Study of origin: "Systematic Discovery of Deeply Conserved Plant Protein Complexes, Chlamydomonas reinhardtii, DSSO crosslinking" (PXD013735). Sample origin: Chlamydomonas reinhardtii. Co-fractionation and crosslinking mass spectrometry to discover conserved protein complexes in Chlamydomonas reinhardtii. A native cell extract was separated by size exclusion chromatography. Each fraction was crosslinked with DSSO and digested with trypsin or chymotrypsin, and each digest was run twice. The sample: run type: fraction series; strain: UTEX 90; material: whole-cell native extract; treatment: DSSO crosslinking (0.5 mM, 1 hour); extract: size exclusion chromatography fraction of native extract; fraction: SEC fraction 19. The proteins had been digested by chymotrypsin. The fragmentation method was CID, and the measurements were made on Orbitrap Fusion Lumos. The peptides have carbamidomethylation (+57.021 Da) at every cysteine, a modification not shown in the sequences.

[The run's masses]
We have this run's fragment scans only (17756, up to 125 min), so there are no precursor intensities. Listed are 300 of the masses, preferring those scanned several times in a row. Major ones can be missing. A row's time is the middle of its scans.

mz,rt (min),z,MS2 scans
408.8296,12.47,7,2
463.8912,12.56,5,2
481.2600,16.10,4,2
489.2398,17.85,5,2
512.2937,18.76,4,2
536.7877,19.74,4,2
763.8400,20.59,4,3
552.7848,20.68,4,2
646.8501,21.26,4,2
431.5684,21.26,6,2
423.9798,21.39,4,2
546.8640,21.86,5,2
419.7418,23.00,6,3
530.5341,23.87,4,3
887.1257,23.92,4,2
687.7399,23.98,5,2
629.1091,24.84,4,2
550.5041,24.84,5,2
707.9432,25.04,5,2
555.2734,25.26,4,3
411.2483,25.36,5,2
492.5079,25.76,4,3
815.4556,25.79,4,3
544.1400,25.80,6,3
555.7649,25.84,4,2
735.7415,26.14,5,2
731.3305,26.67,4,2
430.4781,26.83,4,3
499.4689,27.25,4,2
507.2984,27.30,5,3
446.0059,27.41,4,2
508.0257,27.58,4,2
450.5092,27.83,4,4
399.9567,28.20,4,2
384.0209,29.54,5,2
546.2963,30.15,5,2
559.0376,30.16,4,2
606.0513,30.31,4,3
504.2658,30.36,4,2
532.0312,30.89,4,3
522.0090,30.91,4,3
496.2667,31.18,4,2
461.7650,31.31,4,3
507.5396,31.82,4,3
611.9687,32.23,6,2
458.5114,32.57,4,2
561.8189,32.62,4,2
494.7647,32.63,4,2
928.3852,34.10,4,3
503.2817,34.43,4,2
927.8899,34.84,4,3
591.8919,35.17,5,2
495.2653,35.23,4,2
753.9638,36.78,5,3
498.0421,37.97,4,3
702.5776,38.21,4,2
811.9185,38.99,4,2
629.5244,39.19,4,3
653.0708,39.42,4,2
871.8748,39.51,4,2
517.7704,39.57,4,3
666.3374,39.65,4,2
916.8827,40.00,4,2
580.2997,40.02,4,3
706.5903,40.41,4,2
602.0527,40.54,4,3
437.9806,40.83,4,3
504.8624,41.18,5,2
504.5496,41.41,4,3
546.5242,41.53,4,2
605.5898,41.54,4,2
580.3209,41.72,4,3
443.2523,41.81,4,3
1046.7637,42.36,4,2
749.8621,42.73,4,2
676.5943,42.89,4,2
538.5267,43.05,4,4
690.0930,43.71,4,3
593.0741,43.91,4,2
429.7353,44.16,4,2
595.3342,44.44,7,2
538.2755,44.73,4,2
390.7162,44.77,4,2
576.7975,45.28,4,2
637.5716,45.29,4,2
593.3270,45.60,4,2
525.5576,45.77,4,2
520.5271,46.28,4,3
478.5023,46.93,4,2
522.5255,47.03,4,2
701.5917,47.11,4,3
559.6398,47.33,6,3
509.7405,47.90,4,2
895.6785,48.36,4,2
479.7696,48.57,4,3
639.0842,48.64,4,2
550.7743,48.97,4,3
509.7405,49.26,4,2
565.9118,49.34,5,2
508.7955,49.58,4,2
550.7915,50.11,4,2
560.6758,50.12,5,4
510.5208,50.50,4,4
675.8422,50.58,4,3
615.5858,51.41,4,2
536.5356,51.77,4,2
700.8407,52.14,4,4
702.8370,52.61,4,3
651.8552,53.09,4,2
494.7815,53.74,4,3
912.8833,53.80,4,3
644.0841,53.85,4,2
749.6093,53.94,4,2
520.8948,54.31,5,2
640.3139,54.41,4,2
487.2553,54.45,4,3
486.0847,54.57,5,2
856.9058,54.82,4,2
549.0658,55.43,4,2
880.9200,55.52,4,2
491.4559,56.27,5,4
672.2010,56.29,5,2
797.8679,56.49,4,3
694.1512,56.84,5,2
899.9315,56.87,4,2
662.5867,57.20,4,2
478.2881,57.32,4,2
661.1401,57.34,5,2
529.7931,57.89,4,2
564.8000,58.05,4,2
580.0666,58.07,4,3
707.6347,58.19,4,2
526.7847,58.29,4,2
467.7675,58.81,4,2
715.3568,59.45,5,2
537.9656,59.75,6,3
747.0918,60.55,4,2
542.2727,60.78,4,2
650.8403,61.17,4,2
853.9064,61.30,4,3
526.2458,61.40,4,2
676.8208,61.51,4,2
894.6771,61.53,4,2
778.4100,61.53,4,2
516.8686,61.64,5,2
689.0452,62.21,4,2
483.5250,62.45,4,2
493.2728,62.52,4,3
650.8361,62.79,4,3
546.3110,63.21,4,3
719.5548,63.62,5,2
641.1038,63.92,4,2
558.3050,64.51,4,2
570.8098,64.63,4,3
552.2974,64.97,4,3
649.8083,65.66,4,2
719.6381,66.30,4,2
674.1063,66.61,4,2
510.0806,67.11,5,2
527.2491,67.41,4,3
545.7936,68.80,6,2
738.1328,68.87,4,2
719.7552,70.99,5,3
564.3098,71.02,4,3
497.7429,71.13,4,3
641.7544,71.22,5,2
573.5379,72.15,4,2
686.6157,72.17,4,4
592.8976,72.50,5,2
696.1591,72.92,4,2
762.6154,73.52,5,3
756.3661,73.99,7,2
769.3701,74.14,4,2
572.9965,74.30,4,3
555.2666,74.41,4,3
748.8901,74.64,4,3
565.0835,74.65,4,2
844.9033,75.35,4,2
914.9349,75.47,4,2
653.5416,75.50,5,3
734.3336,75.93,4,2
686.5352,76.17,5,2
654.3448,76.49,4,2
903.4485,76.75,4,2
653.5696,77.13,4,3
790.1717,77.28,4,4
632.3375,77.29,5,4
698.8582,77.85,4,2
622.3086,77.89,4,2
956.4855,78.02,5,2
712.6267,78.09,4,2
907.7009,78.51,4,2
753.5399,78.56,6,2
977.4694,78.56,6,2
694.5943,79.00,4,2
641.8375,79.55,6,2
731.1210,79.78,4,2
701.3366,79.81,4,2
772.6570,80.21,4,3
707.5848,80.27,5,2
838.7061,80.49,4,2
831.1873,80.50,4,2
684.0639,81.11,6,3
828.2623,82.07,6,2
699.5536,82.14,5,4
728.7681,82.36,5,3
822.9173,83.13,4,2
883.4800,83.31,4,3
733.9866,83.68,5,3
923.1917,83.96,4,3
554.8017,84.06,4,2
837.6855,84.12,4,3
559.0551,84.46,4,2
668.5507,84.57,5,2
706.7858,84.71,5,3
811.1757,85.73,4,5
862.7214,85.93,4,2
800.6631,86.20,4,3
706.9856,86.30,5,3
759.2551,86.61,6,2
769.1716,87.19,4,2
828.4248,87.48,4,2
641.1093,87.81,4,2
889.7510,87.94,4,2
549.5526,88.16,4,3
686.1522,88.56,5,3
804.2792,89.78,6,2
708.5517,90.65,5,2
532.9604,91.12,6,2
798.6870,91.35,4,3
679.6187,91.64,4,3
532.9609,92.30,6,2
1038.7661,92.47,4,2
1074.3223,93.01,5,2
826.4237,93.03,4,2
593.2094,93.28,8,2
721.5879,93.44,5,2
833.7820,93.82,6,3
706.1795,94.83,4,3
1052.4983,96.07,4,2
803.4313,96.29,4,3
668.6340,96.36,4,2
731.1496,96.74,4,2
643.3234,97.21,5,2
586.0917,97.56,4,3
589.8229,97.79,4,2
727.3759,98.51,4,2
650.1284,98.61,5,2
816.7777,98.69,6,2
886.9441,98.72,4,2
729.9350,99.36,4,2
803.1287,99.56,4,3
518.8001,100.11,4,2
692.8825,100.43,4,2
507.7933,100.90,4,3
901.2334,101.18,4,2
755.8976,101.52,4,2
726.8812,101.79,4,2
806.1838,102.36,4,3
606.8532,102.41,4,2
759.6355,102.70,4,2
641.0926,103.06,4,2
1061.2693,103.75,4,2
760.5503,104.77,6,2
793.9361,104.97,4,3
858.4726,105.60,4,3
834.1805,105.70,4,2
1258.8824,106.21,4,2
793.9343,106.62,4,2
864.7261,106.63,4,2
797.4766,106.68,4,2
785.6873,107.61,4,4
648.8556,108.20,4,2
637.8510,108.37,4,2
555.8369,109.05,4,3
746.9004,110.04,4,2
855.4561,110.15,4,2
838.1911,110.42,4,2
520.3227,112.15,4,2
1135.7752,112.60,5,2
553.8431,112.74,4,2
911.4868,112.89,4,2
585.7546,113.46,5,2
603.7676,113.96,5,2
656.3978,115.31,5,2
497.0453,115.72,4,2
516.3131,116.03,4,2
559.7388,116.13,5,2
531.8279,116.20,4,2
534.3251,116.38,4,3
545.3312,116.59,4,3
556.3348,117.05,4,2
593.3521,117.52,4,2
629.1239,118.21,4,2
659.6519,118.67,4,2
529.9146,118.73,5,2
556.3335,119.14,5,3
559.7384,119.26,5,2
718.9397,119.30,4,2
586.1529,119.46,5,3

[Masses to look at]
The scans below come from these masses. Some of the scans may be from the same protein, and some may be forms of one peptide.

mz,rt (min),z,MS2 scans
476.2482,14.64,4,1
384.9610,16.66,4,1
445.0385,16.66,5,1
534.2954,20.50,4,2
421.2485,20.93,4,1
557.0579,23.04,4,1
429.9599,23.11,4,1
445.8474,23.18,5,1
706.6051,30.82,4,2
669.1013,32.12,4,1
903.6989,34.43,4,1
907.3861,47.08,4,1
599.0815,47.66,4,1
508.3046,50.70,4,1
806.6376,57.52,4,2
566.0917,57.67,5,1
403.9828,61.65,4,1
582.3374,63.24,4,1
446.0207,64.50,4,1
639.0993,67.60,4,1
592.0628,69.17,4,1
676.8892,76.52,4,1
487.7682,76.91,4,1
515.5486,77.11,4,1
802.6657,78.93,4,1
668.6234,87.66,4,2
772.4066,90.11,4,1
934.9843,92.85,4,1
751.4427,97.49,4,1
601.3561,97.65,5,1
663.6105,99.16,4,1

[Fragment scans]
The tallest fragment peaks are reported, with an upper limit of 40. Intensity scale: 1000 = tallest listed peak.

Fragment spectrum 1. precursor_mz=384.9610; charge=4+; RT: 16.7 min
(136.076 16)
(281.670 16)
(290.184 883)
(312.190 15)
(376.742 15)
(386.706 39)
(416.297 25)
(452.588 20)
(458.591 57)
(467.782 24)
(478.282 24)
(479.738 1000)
Proposed peptide: ARRSVSDADIRKY
Confidence: 0.85
Close rivals: none of these (0.15)
Source protein: Uncharacterized protein (CHLRE_06g269950v5, A8HW56)
Assignments:
ion	m/z
immonium Y	136.08
y4-NH3++	281.67
y4++	290.18
b7++	386.71
b12+++	452.59
b9++	479.74

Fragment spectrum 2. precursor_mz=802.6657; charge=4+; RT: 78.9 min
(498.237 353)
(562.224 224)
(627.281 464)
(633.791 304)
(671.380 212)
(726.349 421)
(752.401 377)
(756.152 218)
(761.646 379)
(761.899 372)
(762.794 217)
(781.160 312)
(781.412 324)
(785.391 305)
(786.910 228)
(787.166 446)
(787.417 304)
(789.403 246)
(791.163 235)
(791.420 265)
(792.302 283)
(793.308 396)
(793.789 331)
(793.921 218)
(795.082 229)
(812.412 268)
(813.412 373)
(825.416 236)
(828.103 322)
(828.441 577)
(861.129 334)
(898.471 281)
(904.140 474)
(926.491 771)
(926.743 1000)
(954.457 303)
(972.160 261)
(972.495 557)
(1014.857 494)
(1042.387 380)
Proposed peptide: EKVGKEGVITVNDGKTLENELEVVEGM(ox)KF
Confidence: 0.90
Source protein: Mitochondrial chaperonin 60 (cpn60C, I2FKQ9)
Assignments:
ion	m/z
y4	498.24
y5	627.28
y6	726.35
b22+++	795.08
y7	825.42
b23+++	828.10
b23+++ M+1	828.44
b24+++	861.13
b25+++	904.14
y8	954.46
b27+++	972.16
b27+++ M+1	972.50
b28+++	1014.86

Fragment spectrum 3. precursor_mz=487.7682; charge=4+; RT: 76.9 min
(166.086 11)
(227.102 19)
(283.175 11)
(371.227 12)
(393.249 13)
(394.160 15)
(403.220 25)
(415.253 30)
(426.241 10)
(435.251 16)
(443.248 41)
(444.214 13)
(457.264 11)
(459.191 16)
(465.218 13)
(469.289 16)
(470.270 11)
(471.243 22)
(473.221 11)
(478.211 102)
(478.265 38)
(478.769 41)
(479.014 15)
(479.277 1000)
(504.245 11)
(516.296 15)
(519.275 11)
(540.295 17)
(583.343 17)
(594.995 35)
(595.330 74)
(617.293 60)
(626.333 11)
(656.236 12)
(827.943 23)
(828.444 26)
Proposed peptide: RKSPIAPDVDFDTLVKF
Confidence: 0.70
Close rivals: none of these (0.30)
Source protein: Uncharacterized protein (CHLRE_06g269950v5, A8HW56), if the peptide is right
Assignments:
ion	m/z
y1	166.09
b5-NH3++	283.18
y3	393.25
b4	469.29
b14+++	519.28
b10++	540.30
b16+++	595.00
b16+++ M+1	595.33
b15++	827.94
b15++ M+1	828.44

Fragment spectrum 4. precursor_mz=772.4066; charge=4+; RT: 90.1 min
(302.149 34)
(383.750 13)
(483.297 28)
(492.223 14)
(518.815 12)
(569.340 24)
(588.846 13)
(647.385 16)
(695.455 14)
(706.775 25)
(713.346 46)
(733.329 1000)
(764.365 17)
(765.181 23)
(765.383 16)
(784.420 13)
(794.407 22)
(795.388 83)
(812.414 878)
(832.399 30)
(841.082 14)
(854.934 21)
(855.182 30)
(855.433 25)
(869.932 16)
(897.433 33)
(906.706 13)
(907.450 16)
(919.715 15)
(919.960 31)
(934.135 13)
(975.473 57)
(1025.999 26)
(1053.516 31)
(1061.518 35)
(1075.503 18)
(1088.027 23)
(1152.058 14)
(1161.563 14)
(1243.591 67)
Proposed peptide: RIAIQLAQAATGVGEAEAALEERDKIESF
Confidence: 0.60
Close rivals: none of these (0.40)
Source protein: S1 motif domain-containing protein (CHLRE_09g403182v5, A0A2K3DF59), if the peptide is right
Assignments:
ion	m/z
b7++	383.75
b9++	483.30
b10++	518.82
b11++	569.34
b12-H2O++	588.85
b13++	647.39
b6	695.46
y14-H2O++	795.39
y16++	897.43
y18++	975.47
y19++	1026.00
y20++	1061.52
y21-H2O++	1088.03
y22-H2O++	1152.06

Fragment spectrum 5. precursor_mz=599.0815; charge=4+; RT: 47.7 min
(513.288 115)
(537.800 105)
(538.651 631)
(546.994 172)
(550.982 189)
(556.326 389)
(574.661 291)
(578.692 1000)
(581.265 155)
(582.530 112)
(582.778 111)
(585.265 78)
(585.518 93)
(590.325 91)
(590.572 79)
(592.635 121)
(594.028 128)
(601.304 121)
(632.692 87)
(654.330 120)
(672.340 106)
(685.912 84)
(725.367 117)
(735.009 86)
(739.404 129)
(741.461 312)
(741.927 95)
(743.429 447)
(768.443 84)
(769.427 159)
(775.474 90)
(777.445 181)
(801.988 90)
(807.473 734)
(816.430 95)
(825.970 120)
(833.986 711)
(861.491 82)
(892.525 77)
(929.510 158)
Proposed peptide: TLM(ox)DGLKSRAHVIVIAATNRPN
Confidence: 0.60
Close rivals: none of these (0.40)
Source protein: Uncharacterized protein (CHLRE_06g269950v5, A8HW56), if the peptide is right
Assignments:
ion	m/z
b14+++	513.29
b15+++	550.98
b16+++	574.66
y5	601.30
y6-H2O	654.33
y6	672.34
y7-H2O	725.37
b14++	769.43
b15++	825.97
b16++	861.49

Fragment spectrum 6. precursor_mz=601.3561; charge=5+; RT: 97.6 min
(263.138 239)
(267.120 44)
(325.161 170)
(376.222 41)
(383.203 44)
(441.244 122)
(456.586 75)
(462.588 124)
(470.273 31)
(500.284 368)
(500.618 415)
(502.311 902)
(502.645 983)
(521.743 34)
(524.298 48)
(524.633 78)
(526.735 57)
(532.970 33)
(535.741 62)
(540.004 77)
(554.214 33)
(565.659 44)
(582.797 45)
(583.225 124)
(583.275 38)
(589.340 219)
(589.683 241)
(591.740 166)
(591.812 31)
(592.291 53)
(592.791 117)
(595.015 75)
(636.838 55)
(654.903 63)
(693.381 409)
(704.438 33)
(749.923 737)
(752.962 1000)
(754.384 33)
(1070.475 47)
Proposed peptide: ICEKRISGLQSLLPVLEKVVQVQRPL
Confidence: 0.60
Close rivals: none of these (0.40)
Source protein: Mitochondrial chaperonin 60 (cpn60C, I2FKQ9), if the peptide is right
Assignments:
ion	m/z
b12+++	462.59
b13+++	500.28
b13+++ M+1	500.62
y13+++	502.31
y13+++ M+1	502.65
y14+++	540.00
b15+++	565.66
b11++	636.84
y11++	654.90
b12++	693.38
y12++	704.44
b13++	749.92
y13++	752.96

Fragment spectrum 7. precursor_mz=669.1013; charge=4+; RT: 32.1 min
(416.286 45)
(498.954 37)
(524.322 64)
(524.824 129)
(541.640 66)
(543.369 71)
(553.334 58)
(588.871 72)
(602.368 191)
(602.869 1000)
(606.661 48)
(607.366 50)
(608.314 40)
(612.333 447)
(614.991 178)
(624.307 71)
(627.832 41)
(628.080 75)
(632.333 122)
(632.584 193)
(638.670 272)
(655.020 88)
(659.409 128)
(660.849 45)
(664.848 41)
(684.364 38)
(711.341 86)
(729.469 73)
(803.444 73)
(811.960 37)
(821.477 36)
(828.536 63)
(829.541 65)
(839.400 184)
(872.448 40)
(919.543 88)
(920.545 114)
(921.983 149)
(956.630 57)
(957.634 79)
Proposed peptide: NSVARGRIIRIEEQPDQSGSGTRF
Confidence: 0.60
Close rivals: none of these (0.40)
Source protein: S1 motif domain-containing protein (CHLRE_09g403182v5, A0A2K3DF59), if the peptide is right
Assignments:
ion	m/z
b13+++	498.95
b14+++	541.64
b10-H2O++	553.33
b16+++	612.33
y6	624.31
b17+++	655.02
precursor-NH3++++	664.85
y7	711.34
b14-NH3++	803.44
b14++	811.96
y8	839.40

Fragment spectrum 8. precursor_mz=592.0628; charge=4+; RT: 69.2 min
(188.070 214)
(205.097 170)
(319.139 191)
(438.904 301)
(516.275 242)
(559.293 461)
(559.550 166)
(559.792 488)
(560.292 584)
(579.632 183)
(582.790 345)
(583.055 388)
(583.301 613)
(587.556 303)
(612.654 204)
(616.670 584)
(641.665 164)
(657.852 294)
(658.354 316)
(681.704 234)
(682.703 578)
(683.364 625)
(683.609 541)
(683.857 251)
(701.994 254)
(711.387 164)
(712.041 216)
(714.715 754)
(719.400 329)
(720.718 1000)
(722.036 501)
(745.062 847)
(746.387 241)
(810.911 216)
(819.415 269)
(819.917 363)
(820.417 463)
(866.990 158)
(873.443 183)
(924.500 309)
Proposed peptide: IAAVKHLESVIETRNADPTNW as its M+1 isotope
Confidence: 0.60
Close rivals: none of these (0.40)
Source protein: Lipoxygenase (CHLRE_12g512300v5, A0A2K3D2I6), if the peptide is right
Assignments:
ion	m/z
y1	205.10
y2	319.14
precursor-NH3++++	587.56
b17+++	616.67
b19+++	682.70
b20+++	720.72
b16++	866.99
b17++	924.50

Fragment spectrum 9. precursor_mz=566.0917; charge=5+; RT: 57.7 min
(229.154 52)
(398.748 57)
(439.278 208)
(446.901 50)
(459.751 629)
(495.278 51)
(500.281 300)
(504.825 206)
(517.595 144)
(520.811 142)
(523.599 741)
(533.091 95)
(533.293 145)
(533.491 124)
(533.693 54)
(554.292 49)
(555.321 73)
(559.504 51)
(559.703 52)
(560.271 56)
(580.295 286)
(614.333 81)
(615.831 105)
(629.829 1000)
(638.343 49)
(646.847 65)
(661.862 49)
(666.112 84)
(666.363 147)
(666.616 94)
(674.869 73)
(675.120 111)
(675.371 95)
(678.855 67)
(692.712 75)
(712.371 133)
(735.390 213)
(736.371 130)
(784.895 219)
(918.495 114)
Proposed peptide: GRFDREIDIGVPDETGRLEVM(ox)RIH
Confidence: 0.60
Close rivals: none of these (0.40)
Source protein: Uncharacterized protein (CHLRE_06g269950v5, A8HW56), if the peptide is right
Assignments:
ion	m/z
y13+++	523.60
b10++	580.30
y10++	614.33
b11++	629.83
y11++	678.86
y12++	736.37
y13++	784.90

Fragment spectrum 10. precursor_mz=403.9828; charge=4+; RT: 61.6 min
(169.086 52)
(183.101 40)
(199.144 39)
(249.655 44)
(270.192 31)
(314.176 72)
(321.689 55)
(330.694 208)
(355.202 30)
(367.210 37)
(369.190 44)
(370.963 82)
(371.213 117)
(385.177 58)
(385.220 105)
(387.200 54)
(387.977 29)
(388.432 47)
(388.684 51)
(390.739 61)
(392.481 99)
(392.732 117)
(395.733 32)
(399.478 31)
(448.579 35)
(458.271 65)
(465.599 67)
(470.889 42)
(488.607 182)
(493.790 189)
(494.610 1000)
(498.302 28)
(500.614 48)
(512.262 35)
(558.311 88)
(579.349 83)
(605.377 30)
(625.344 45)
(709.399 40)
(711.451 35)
Proposed peptide: LRLDEAARERLASL
Confidence: 0.99
Source protein: S1 motif domain-containing protein (CHLRE_09g403182v5, A0A2K3DF59)
Assignments:
ion	m/z
b4++	249.66
b2	270.19
b5++	314.18
int(RLD)	385.22
precursor-H2O++++	399.48
y12+++	448.58
y8++	458.27
b12+++	465.60
y9++	493.79
b13+++	494.61
b4	498.30
y13+++	500.61
y10++	558.31

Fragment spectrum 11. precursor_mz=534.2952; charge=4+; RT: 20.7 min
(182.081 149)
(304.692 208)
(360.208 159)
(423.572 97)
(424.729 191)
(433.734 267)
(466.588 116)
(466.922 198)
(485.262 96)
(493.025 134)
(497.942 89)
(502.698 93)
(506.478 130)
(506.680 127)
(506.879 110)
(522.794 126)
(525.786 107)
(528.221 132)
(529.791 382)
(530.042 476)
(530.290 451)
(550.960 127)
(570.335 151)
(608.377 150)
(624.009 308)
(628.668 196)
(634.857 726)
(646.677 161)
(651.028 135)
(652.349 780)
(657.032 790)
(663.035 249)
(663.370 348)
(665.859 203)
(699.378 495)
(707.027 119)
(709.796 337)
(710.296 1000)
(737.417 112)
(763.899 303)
Proposed peptide: RKQTERVIQEEESKKVF
Confidence: 0.90
Source protein: ATP-dependent Clp protease proteolytic subunit (clpP, P42380)
Assignments:
ion	m/z
y5++	304.69
y6-H2O++	360.21
b10+++	423.57
y7-H2O++	424.73
y7++	433.73
b11+++	466.59
b11+++ M+1	466.92
y12+++	497.94
precursor-H2O++++	529.79
precursor-NH3++++	530.04
precursor-NH3++++ M+1	530.29
b9++	570.34
y5	608.38
b15+++	624.01
b10++	634.86
b16+++	657.03
b11++	699.38
y6	737.42
b12++	763.90

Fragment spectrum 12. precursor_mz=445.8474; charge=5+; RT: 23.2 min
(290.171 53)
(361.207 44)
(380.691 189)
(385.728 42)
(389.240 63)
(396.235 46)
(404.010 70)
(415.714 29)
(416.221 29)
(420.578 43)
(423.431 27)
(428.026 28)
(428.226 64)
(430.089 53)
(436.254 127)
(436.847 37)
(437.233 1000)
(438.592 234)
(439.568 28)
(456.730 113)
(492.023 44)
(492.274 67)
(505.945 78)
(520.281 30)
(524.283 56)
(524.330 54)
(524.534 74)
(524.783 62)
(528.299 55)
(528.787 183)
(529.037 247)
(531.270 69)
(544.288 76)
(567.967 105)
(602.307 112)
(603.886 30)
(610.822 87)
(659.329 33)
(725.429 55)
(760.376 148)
Proposed peptide: ARPAKADSDAGRITRQAAKEL
Confidence: 0.90
Source protein: VHS domain-containing protein (CHLRE_13g585100v5, A0A2K3D0P9)
Assignments:
ion	m/z
y3	389.24
b4	396.24
b13+++	437.23
y12+++	438.59
b9++	456.73
y14+++	505.95
b5	524.33
y15+++	544.29
y16+++	567.97

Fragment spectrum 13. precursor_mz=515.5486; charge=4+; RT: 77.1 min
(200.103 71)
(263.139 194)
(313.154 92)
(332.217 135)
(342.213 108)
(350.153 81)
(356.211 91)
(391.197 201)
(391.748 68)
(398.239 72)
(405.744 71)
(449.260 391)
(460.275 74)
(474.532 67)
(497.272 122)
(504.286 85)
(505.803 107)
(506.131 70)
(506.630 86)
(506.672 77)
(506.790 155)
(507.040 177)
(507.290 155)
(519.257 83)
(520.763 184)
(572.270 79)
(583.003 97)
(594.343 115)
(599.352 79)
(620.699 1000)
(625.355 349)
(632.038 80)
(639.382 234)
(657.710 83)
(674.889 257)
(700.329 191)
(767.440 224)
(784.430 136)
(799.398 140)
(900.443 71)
Proposed peptide: AQIRELVELPLRHPQLF
Confidence: 0.90
Source protein: Uncharacterized protein (CHLRE_06g269950v5, A8HW56)
Assignments:
ion	m/z
b2	200.10
b6++	356.21
b7++	405.74
y4	504.29
y14+++	583.00
b15+++	594.34
y15+++	620.70
y10++	625.36
b16+++	632.04
y11++	674.89

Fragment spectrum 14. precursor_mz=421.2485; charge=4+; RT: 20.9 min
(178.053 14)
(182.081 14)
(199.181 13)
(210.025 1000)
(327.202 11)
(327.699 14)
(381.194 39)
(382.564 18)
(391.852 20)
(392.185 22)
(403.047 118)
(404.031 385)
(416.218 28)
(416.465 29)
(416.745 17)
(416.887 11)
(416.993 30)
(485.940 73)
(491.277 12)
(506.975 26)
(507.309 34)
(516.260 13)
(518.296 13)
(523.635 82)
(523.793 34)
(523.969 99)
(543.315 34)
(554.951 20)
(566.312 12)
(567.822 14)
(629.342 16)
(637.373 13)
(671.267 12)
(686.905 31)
Proposed peptide: LLKGHERPLTQVKY
Confidence: 0.90
Source protein: Eukaryotic translation initiation factor 3 subunit I (CHLRE_03g194400v5, A8IWL4)
Assignments:
ion	m/z
y1	182.08
a2	199.18
b10+++	382.56
precursor-H2O++++	416.75
precursor-NH3++++	416.99
y12+++	485.94
y13+++	523.64
y13+++ M+1	523.97
b11++	637.37
b12++	686.91

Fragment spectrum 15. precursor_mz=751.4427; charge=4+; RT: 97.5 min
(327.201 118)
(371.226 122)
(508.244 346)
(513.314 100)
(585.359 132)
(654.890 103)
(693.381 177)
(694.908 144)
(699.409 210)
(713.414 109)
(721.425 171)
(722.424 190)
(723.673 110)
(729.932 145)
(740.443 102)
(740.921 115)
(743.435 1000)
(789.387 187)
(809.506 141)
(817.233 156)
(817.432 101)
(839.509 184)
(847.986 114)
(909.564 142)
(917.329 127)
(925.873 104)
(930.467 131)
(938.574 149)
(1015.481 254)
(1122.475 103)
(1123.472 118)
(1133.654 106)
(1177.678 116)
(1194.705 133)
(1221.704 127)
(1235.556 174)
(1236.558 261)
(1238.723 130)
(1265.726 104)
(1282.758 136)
Proposed peptide: ICEKRISGLQSLLPVLEKVVQVQRPL
Confidence: 0.90
Source protein: Mitochondrial chaperonin 60 (cpn60C, I2FKQ9)
Assignments:
ion	m/z
y4	513.31
b12++	693.38
y6	740.44
b13-H2O++	740.92
y14++	809.51
y7	839.51
b15++	847.99
y16++	909.56
y8	938.57

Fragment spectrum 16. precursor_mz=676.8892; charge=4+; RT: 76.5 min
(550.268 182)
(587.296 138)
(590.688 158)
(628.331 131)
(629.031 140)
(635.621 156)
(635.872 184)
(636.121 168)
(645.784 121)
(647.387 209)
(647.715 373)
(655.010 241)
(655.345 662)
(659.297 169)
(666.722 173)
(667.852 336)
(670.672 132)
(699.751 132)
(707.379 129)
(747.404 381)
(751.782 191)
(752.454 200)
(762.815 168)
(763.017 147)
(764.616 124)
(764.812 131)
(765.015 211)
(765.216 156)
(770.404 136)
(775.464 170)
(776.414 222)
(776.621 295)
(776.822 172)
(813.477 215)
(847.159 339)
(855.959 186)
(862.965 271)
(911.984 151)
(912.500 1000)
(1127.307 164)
Proposed peptide: KLAGVYDPKKVIGVTSLDIVRANTF
Confidence: 0.90
Source protein: malate dehydrogenase (MDH2, P93106)
Assignments:
ion	m/z
b17+++	590.69
b18+++	629.03
b19+++	666.72
b20+++	699.75
y6	707.38
b7	747.40
b21+++	751.78
b22+++	775.46
b23+++	813.48
b24+++	847.16

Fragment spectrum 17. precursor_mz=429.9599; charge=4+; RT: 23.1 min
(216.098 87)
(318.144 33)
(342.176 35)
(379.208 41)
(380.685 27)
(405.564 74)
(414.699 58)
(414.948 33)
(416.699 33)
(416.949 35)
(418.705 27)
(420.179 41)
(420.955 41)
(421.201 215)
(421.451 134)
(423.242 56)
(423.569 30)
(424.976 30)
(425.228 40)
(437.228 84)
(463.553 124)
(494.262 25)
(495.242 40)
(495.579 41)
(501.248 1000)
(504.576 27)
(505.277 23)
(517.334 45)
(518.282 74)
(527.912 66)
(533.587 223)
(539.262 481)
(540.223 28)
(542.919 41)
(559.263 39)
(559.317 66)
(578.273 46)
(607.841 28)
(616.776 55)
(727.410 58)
Proposed peptide: TNIRDDELEHVKTM(ox)
Confidence: 0.98
Source protein: Ubiquinol oxidase (CHLRE_03g172500v5, A8IEF7)
Assignments:
ion	m/z
b2	216.10
y6++	380.69
y7++	437.23
y11+++	463.55
y4	494.26
y12+++	501.25
y13+++	539.26
y9++	559.26
y10++	616.78

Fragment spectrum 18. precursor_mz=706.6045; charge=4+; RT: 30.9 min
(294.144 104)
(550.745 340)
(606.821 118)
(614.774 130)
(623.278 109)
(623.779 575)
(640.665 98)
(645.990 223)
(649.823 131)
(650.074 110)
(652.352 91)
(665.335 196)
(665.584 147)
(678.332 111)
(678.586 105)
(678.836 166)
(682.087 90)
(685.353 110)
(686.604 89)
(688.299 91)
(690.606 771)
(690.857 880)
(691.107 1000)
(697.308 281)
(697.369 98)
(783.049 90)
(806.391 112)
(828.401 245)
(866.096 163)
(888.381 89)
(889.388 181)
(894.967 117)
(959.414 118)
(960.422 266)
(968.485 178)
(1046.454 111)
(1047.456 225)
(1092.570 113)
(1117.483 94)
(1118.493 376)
Proposed peptide: INIHM(ox)EDRSKELEKKEM(ox)EKSGLF
Confidence: 0.60
Close rivals: none of these (0.40)
Source protein: ATP-dependent Clp protease proteolytic subunit (clpP, P42380), if the peptide is right
Assignments:
ion	m/z
y10++	606.82
y21++++	649.82
y21++++ M+1	650.07
y16+++	652.35
y22++++	678.33
y22++++ M+1	678.59
y22++++ M+2	678.84
precursor-CH4SO++++	690.61
precursor-CH4SO++++ M+1	690.86
precursor-CH4SO++++ M+2	691.11
b13++	806.39
y20+++	828.40
y21+++	866.10

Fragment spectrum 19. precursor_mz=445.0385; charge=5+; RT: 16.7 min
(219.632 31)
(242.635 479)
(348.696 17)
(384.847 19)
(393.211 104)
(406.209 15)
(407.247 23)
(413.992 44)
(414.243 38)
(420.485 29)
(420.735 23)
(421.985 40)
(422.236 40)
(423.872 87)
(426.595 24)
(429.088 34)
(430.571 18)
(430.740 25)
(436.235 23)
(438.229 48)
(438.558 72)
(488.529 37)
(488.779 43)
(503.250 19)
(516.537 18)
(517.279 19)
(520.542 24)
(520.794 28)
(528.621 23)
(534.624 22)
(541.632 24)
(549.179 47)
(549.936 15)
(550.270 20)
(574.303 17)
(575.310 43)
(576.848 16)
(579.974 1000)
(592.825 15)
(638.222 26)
Proposed peptide: unassigned

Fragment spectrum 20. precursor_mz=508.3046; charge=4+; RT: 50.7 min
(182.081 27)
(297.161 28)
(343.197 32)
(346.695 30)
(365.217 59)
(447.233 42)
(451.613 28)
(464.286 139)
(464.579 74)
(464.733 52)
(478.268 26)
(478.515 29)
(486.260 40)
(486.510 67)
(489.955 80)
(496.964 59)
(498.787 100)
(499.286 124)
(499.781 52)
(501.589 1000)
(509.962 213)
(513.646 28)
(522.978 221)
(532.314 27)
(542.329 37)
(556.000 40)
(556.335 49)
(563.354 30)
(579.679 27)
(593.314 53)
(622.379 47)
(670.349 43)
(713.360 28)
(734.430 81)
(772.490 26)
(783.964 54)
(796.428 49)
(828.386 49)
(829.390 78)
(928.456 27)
Proposed peptide: AVKKDLKKALADADVVAKF
Confidence: 0.90
Source protein: Large ribosomal subunit protein eL14 domain-containing protein (CHLRE_17g701200v5, A8IQE3)
Assignments:
ion	m/z
y3	365.22
b13+++	451.61
y4	464.29
b14+++	489.96
y14+++	496.96
b15+++	522.98
b5	542.33
b16+++	556.00
b16+++ M+1	556.34
y5	563.35
b17+++	579.68
b18+++	622.38
b14++	734.43
b15++	783.96

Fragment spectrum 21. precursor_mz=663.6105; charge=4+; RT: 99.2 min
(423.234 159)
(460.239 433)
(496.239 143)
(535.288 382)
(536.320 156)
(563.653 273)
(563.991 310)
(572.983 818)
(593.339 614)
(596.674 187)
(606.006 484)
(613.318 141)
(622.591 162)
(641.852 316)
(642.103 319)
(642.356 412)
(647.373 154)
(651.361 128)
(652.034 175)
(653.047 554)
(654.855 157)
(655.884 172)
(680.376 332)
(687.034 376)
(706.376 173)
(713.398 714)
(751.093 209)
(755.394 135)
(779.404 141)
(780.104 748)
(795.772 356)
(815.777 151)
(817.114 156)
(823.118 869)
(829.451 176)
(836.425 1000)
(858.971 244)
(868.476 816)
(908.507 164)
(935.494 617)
Proposed peptide: SPESLVSAVRAAAIHNLVGDAGLRTF
Confidence: 0.99
Source protein: S1 motif domain-containing protein (CHLRE_09g403182v5, A0A2K3DF59)
Assignments:
ion	m/z
y3	423.23
b5-H2O	496.24
b16+++	535.29
y4	536.32
b17+++	572.98
y5	593.34
b18+++	606.01
b6	613.32
y25++++	641.85
y25++++ M+1	642.10
y25++++ M+2	642.36
y19+++	651.36
y20+++	680.38
b21+++	687.03
y21+++	713.40
y22+++	751.09
y7	779.40
y23+++	780.10
b24+++	795.77
y24+++	823.12
b25+++	829.45
y8	836.43
b17++	858.97
b18++	908.51
y9	935.49

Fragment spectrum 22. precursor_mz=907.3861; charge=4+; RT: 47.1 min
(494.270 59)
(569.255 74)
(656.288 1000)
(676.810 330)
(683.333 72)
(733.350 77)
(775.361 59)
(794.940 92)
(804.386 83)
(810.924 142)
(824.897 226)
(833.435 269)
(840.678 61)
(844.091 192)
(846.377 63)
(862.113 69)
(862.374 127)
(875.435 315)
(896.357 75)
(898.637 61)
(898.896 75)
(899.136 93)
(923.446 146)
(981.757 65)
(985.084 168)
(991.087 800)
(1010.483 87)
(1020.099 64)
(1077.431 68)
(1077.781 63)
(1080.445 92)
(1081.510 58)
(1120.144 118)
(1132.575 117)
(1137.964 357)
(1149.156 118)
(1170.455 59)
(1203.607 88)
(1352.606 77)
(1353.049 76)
Proposed peptide: SSRTVCDAAGCVKDEYGDSTDPM(ox)GGAGPISGDKSY
Confidence: 0.60
Close rivals: none of these (0.40)
Source protein: Peptidase M11 gametolysin domain-containing protein (CHLRE_03g144564v5, A8J363), if the peptide is right
Assignments:
ion	m/z
y5	569.26
y6	656.29
y14++	676.81
y9	923.45
b29+++	991.09
b30+++	1020.10
b20++	1080.45
b33+++	1120.14
b21++	1137.96
b34+++	1149.16
y14	1352.61

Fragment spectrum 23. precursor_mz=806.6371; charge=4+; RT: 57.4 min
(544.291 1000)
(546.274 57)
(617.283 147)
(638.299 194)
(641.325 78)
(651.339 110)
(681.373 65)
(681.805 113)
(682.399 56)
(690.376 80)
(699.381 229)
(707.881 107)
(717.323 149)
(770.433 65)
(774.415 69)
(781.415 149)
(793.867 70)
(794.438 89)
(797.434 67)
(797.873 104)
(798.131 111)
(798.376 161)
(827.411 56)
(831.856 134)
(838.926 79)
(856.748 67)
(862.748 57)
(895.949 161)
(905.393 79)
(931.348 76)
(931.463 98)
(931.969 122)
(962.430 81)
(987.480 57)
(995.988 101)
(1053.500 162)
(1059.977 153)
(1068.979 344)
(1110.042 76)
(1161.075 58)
Proposed peptide: SAHARDEHTLDEANDFIVDPAARAANRNF
Confidence: 0.90
Source protein: Lipoxygenase (CHLRE_12g512300v5, A0A2K3D2I6)
Assignments:
ion	m/z
y10++	544.29
b11++	617.28
b6	638.30
y12++	651.34
b12++	681.81
y13++	707.88
b13++	717.32
y14++	781.42
b15++	831.86
y15++	838.93
y23+++	862.75
y16++	895.95
b16++	905.39
y17++	931.46
y17++ M+1	931.97
y18-NH3++	987.48
y18++	995.99
y19++	1053.50
b19-H2O++	1059.98
b19++	1068.98
y20++	1110.04

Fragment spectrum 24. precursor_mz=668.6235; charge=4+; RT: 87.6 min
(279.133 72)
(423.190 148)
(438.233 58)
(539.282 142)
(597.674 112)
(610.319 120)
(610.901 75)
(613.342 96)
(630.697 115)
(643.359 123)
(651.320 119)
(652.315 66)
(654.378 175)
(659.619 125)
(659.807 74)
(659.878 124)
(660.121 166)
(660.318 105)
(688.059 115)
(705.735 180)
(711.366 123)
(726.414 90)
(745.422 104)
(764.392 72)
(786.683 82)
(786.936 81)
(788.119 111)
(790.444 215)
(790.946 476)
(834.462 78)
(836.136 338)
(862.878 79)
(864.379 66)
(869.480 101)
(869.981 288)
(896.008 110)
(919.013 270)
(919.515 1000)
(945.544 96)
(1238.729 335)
Proposed peptide: GGKELGALPVQDVISRVAVATATKGSF
Confidence: 0.90
Source protein: threonine--tRNA ligase (CHLRE_10g421600v5, A0A2K3D985)
Assignments:
ion	m/z
y4	438.23
y5	539.28
b18+++	597.67
y6	610.32
b19+++	630.70
b20+++	654.38
b21+++	688.06
y7	711.37
b8	726.41
b23+++	745.42
y8-H2O	764.39
b24+++	788.12
b26+++	836.14
b18++	896.01
b19++	945.54

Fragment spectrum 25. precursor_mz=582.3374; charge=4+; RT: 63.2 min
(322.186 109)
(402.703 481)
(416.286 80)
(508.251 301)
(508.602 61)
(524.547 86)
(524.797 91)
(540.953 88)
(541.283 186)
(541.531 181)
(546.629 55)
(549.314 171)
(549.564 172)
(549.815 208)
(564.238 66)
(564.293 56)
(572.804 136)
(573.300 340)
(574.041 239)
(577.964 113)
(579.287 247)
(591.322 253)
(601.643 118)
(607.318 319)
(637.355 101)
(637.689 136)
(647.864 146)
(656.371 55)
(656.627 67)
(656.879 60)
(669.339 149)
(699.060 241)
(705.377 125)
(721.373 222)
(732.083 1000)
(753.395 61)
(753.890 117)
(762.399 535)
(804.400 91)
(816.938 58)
Proposed peptide: unknown

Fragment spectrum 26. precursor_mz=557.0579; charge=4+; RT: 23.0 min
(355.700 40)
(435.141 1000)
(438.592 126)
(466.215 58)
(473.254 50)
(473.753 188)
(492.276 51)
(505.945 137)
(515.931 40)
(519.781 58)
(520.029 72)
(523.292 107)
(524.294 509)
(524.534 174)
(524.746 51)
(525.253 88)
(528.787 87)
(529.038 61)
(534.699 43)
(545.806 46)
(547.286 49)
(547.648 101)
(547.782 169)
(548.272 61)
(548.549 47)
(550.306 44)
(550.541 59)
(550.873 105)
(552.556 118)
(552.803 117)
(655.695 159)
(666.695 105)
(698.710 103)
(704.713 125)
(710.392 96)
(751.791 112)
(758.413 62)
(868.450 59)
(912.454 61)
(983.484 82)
Proposed peptide: ARPAKADSDAGRITRQAAKEL
Confidence: 0.80
Close rivals: none of these (0.20)
Source protein: VHS domain-containing protein (CHLRE_13g585100v5, A0A2K3D0P9), if the peptide is right
Assignments:
ion	m/z
b7++	355.70
y12+++	438.59
y14+++	505.95
precursor-H2O++++	552.56
precursor-NH3++++	552.80
b19+++	655.70
y19+++	666.70
b20+++	698.71
b7	710.39
y14++	758.41
b9	912.45
b10	983.48

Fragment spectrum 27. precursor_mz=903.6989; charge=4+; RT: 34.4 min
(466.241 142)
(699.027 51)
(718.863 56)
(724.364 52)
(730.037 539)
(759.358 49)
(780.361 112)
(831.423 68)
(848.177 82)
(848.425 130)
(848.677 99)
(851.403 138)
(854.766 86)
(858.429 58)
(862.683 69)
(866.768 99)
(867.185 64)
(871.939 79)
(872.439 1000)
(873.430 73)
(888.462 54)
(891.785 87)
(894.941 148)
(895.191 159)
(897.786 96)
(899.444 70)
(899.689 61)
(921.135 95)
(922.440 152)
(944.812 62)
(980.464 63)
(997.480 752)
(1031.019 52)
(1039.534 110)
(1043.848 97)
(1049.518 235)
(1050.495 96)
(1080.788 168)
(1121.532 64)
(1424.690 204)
Proposed peptide: QAQRAAQQDVGGVDRRASTVPGNGAAQAANAESRGF
Confidence: 0.90
Source protein: SH2 domain-containing protein (CHLRE_12g489150v5, A0A2K3D274)
Assignments:
ion	m/z
y4	466.24
b20+++	699.03
y22+++	730.04
y16++	759.36
y7	780.36
y8	851.40
b26+++	854.77
y27+++	872.44
precursor-NH3++++	899.44
precursor-NH3++++ M+1	899.69
b28+++	921.14
y9	922.44
b29+++	944.81
b9	997.48
b20-NH3++	1039.53
b32+++	1049.52
y10	1050.50
y11	1121.53
b14	1424.69

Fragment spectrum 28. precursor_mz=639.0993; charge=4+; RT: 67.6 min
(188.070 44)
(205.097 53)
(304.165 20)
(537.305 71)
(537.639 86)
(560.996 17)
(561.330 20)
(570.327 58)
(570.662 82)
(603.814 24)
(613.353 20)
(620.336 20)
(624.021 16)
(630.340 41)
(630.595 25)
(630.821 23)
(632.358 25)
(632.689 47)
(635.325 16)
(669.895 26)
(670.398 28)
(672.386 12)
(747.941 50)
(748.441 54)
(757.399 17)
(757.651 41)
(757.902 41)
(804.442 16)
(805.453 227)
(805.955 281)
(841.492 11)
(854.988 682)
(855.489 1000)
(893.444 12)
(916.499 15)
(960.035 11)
Proposed peptide: AQQHGIPTLTYPVVKKGDFVGQGL
Confidence: 0.60
Close rivals: none of these (0.40)
Source protein: phosphoribosylglycinamide formyltransferase 1 (CHLRE_12g550700v5, A0A2K3D664), if the peptide is right
Assignments:
ion	m/z
y6	620.34
b6	635.33
y13++	672.39
y15++	804.44
y18++	960.04

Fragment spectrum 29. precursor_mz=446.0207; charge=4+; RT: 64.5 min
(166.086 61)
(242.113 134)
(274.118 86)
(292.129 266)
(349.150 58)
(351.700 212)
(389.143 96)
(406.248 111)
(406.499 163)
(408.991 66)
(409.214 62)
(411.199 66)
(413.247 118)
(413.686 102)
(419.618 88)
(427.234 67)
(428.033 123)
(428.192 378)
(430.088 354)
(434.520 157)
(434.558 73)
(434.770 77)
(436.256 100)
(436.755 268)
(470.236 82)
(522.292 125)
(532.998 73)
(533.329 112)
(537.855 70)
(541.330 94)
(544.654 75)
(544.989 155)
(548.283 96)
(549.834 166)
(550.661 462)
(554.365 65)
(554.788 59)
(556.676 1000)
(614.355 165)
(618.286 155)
Proposed peptide: (ac)-AAKIKEGLRDIKQGVL
Confidence: 0.90
Source protein: VHS domain-containing protein (CHLRE_13g585100v5, A0A2K3D0P9)
Assignments:
ion	m/z
b11+++	413.25
y14+++	533.00
y14+++ M+1	533.33
y10++	549.83
b15+++	550.66
b5	554.37
y15+++	556.68
y11++	614.36

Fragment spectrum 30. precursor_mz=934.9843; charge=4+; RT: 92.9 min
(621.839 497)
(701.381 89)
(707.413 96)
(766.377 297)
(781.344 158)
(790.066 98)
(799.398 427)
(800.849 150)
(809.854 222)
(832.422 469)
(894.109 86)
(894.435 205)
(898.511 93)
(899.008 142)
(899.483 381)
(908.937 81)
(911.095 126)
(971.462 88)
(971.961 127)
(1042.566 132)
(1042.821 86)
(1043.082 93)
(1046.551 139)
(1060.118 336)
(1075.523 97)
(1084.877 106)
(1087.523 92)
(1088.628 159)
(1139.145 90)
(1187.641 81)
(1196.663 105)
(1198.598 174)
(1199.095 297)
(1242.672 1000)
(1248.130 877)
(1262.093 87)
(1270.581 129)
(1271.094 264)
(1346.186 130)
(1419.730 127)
Proposed peptide: SGPTVHFVDEEFDTGPILAQRVVPVFPTDTPKQL
Confidence: 0.90
Source protein: phosphoribosylglycinamide formyltransferase 1 (CHLRE_12g550700v5, A0A2K3D664)
Assignments:
ion	m/z
y11++	621.84
y6	701.38
b21+++	766.38
b14++	781.34
b22+++	799.40
b15-H2O++	800.85
b15++	809.85
b23+++	832.42
y16++	898.51
y16++ M+1	899.01
y8	899.48
b18++	971.46
b18++ M+1	971.96
y9	1046.55
y19++	1060.12
b30+++	1084.88
y20++	1088.63
y21++	1139.15
y22++	1196.66
b22++	1198.60
b22++ M+1	1199.10
y11	1242.67
b23++	1248.13
b25++	1346.19
b26++	1419.73

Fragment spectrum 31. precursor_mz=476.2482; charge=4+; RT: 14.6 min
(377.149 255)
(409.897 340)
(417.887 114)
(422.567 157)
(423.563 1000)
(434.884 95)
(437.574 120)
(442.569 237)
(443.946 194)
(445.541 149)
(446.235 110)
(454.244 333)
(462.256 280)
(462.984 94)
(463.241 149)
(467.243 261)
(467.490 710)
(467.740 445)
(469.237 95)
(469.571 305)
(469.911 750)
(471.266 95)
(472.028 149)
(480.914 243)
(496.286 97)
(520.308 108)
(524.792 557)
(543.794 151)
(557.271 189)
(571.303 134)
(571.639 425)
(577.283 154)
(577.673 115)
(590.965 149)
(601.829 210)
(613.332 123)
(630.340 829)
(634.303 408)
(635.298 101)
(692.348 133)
Proposed peptide: KKGHKVTIM(ox)NDGDSDKL
Confidence: 0.90
Source protein: NAD-dependent epimerase/dehydratase domain-containing protein (CHLRE_10g440050v5, A8IIK4)
Assignments:
ion	m/z
b11+++	423.56
b12+++	442.57
y4	462.26
b13+++	480.91
b9++	520.31
y5	577.28
b16+++	590.97
y6	634.30

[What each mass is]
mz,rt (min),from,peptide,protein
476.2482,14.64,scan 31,KKGHKVTIM(ox)NDGDSDKL,NAD-dependent epimerase/dehydratase domain-containing protein (A8IIK4)
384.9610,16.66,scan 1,ARRSVSDADIRKY,Uncharacterized protein (A8HW56)
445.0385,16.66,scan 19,unlabelled,-
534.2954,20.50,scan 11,RKQTERVIQEEESKKVF,clpP
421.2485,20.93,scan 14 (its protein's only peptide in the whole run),LLKGHERPLTQVKY,Eukaryotic translation initiation factor 3 subunit I (A8IWL4) (rests on one peptide)
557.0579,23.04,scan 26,ARPAKADSDAGRITRQAAKEL (uncertain),"VHS domain-containing protein (A0A2K3D0P9), if the peptide is right"
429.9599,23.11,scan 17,TNIRDDELEHVKTM(ox),Ubiquinol oxidase (A8IEF7)
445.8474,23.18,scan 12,ARPAKADSDAGRITRQAAKEL,VHS domain-containing protein (A0A2K3D0P9)
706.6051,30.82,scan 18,INIHM(ox)EDRSKELEKKEM(ox)EKSGLF (uncertain),"clpP, if the peptide is right"
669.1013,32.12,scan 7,NSVARGRIIRIEEQPDQSGSGTRF (uncertain),"S1 motif domain-containing protein (A0A2K3DF59), if the peptide is right"
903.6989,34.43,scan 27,QAQRAAQQDVGGVDRRASTVPGNGAAQAANAESRGF,SH2 domain-containing protein (A0A2K3D274)
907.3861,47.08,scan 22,SSRTVCDAAGCVKDEYGDSTDPM(ox)GGAGPISGDKSY (uncertain),"Peptidase M11 gametolysin domain-containing protein (A8J363), if the peptide is right"
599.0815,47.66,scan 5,TLM(ox)DGLKSRAHVIVIAATNRPN (uncertain),"Uncharacterized protein (A8HW56), if the peptide is right"
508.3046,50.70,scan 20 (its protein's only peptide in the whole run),AVKKDLKKALADADVVAKF,Large ribosomal subunit protein eL14 domain-containing protein (A8IQE3) (rests on one peptide)
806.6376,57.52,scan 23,SAHARDEHTLDEANDFIVDPAARAANRNF,Lipoxygenase (A0A2K3D2I6)
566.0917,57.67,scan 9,GRFDREIDIGVPDETGRLEVM(ox)RIH (uncertain),"Uncharacterized protein (A8HW56), if the peptide is right"
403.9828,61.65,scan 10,LRLDEAARERLASL,S1 motif domain-containing protein (A0A2K3DF59)
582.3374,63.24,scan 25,unlabelled,-
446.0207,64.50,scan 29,(ac)-AAKIKEGLRDIKQGVL,VHS domain-containing protein (A0A2K3D0P9)
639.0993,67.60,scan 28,AQQHGIPTLTYPVVKKGDFVGQGL (uncertain),"phosphoribosylglycinamide formyltransferase 1 (A0A2K3D664), if the peptide is right"
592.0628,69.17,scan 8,IAAVKHLESVIETRNADPTNW as its M+1 isotope (uncertain),"Lipoxygenase (A0A2K3D2I6), if the peptide is right"
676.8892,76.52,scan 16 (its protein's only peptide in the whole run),KLAGVYDPKKVIGVTSLDIVRANTF,MDH2 (rests on one peptide)
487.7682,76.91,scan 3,RKSPIAPDVDFDTLVKF (uncertain),"Uncharacterized protein (A8HW56), if the peptide is right"
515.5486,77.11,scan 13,AQIRELVELPLRHPQLF,Uncharacterized protein (A8HW56)
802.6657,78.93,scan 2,EKVGKEGVITVNDGKTLENELEVVEGM(ox)KF,cpn60C
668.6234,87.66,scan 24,GGKELGALPVQDVISRVAVATATKGSF,threonine--tRNA ligase (A0A2K3D985)
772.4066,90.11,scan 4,RIAIQLAQAATGVGEAEAALEERDKIESF (uncertain),"S1 motif domain-containing protein (A0A2K3DF59), if the peptide is right"
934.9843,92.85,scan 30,SGPTVHFVDEEFDTGPILAQRVVPVFPTDTPKQL,phosphoribosylglycinamide formyltransferase 1 (A0A2K3D664)
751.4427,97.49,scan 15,ICEKRISGLQSLLPVLEKVVQVQRPL,cpn60C
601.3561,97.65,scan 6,ICEKRISGLQSLLPVLEKVVQVQRPL (uncertain),"cpn60C, if the peptide is right"
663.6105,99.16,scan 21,SPESLVSAVRAAAIHNLVGDAGLRTF,S1 motif domain-containing protein (A0A2K3DF59)

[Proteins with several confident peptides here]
- Scans 1 and 13: 2 peptides of Uncharacterized protein (CHLRE_06g269950v5, A8HW56). These scans cover residues 221-237 and 750-762 of its 817 residues. Scans 3, 5 and 9 may belong here too.
- Scans 2 and 15: 2 peptides of Mitochondrial chaperonin 60 (cpn60C, I2FKQ9). These scans cover residues 194-222 and 249-274 of its 571 residues. Scan 6 may belong here too.
- Scans 10 and 21: 2 peptides of S1 motif domain-containing protein (CHLRE_09g403182v5, A0A2K3DF59). These scans cover residues 732-757 and 807-820 of its 1794 residues. Scans 4 and 7 may belong here too.
- Scans 12 and 29: 2 peptides of VHS domain-containing protein (CHLRE_13g585100v5, A0A2K3D0P9). These scans cover residues 2-17 and 124-144 of its 554 residues. Scan 26 may belong here too.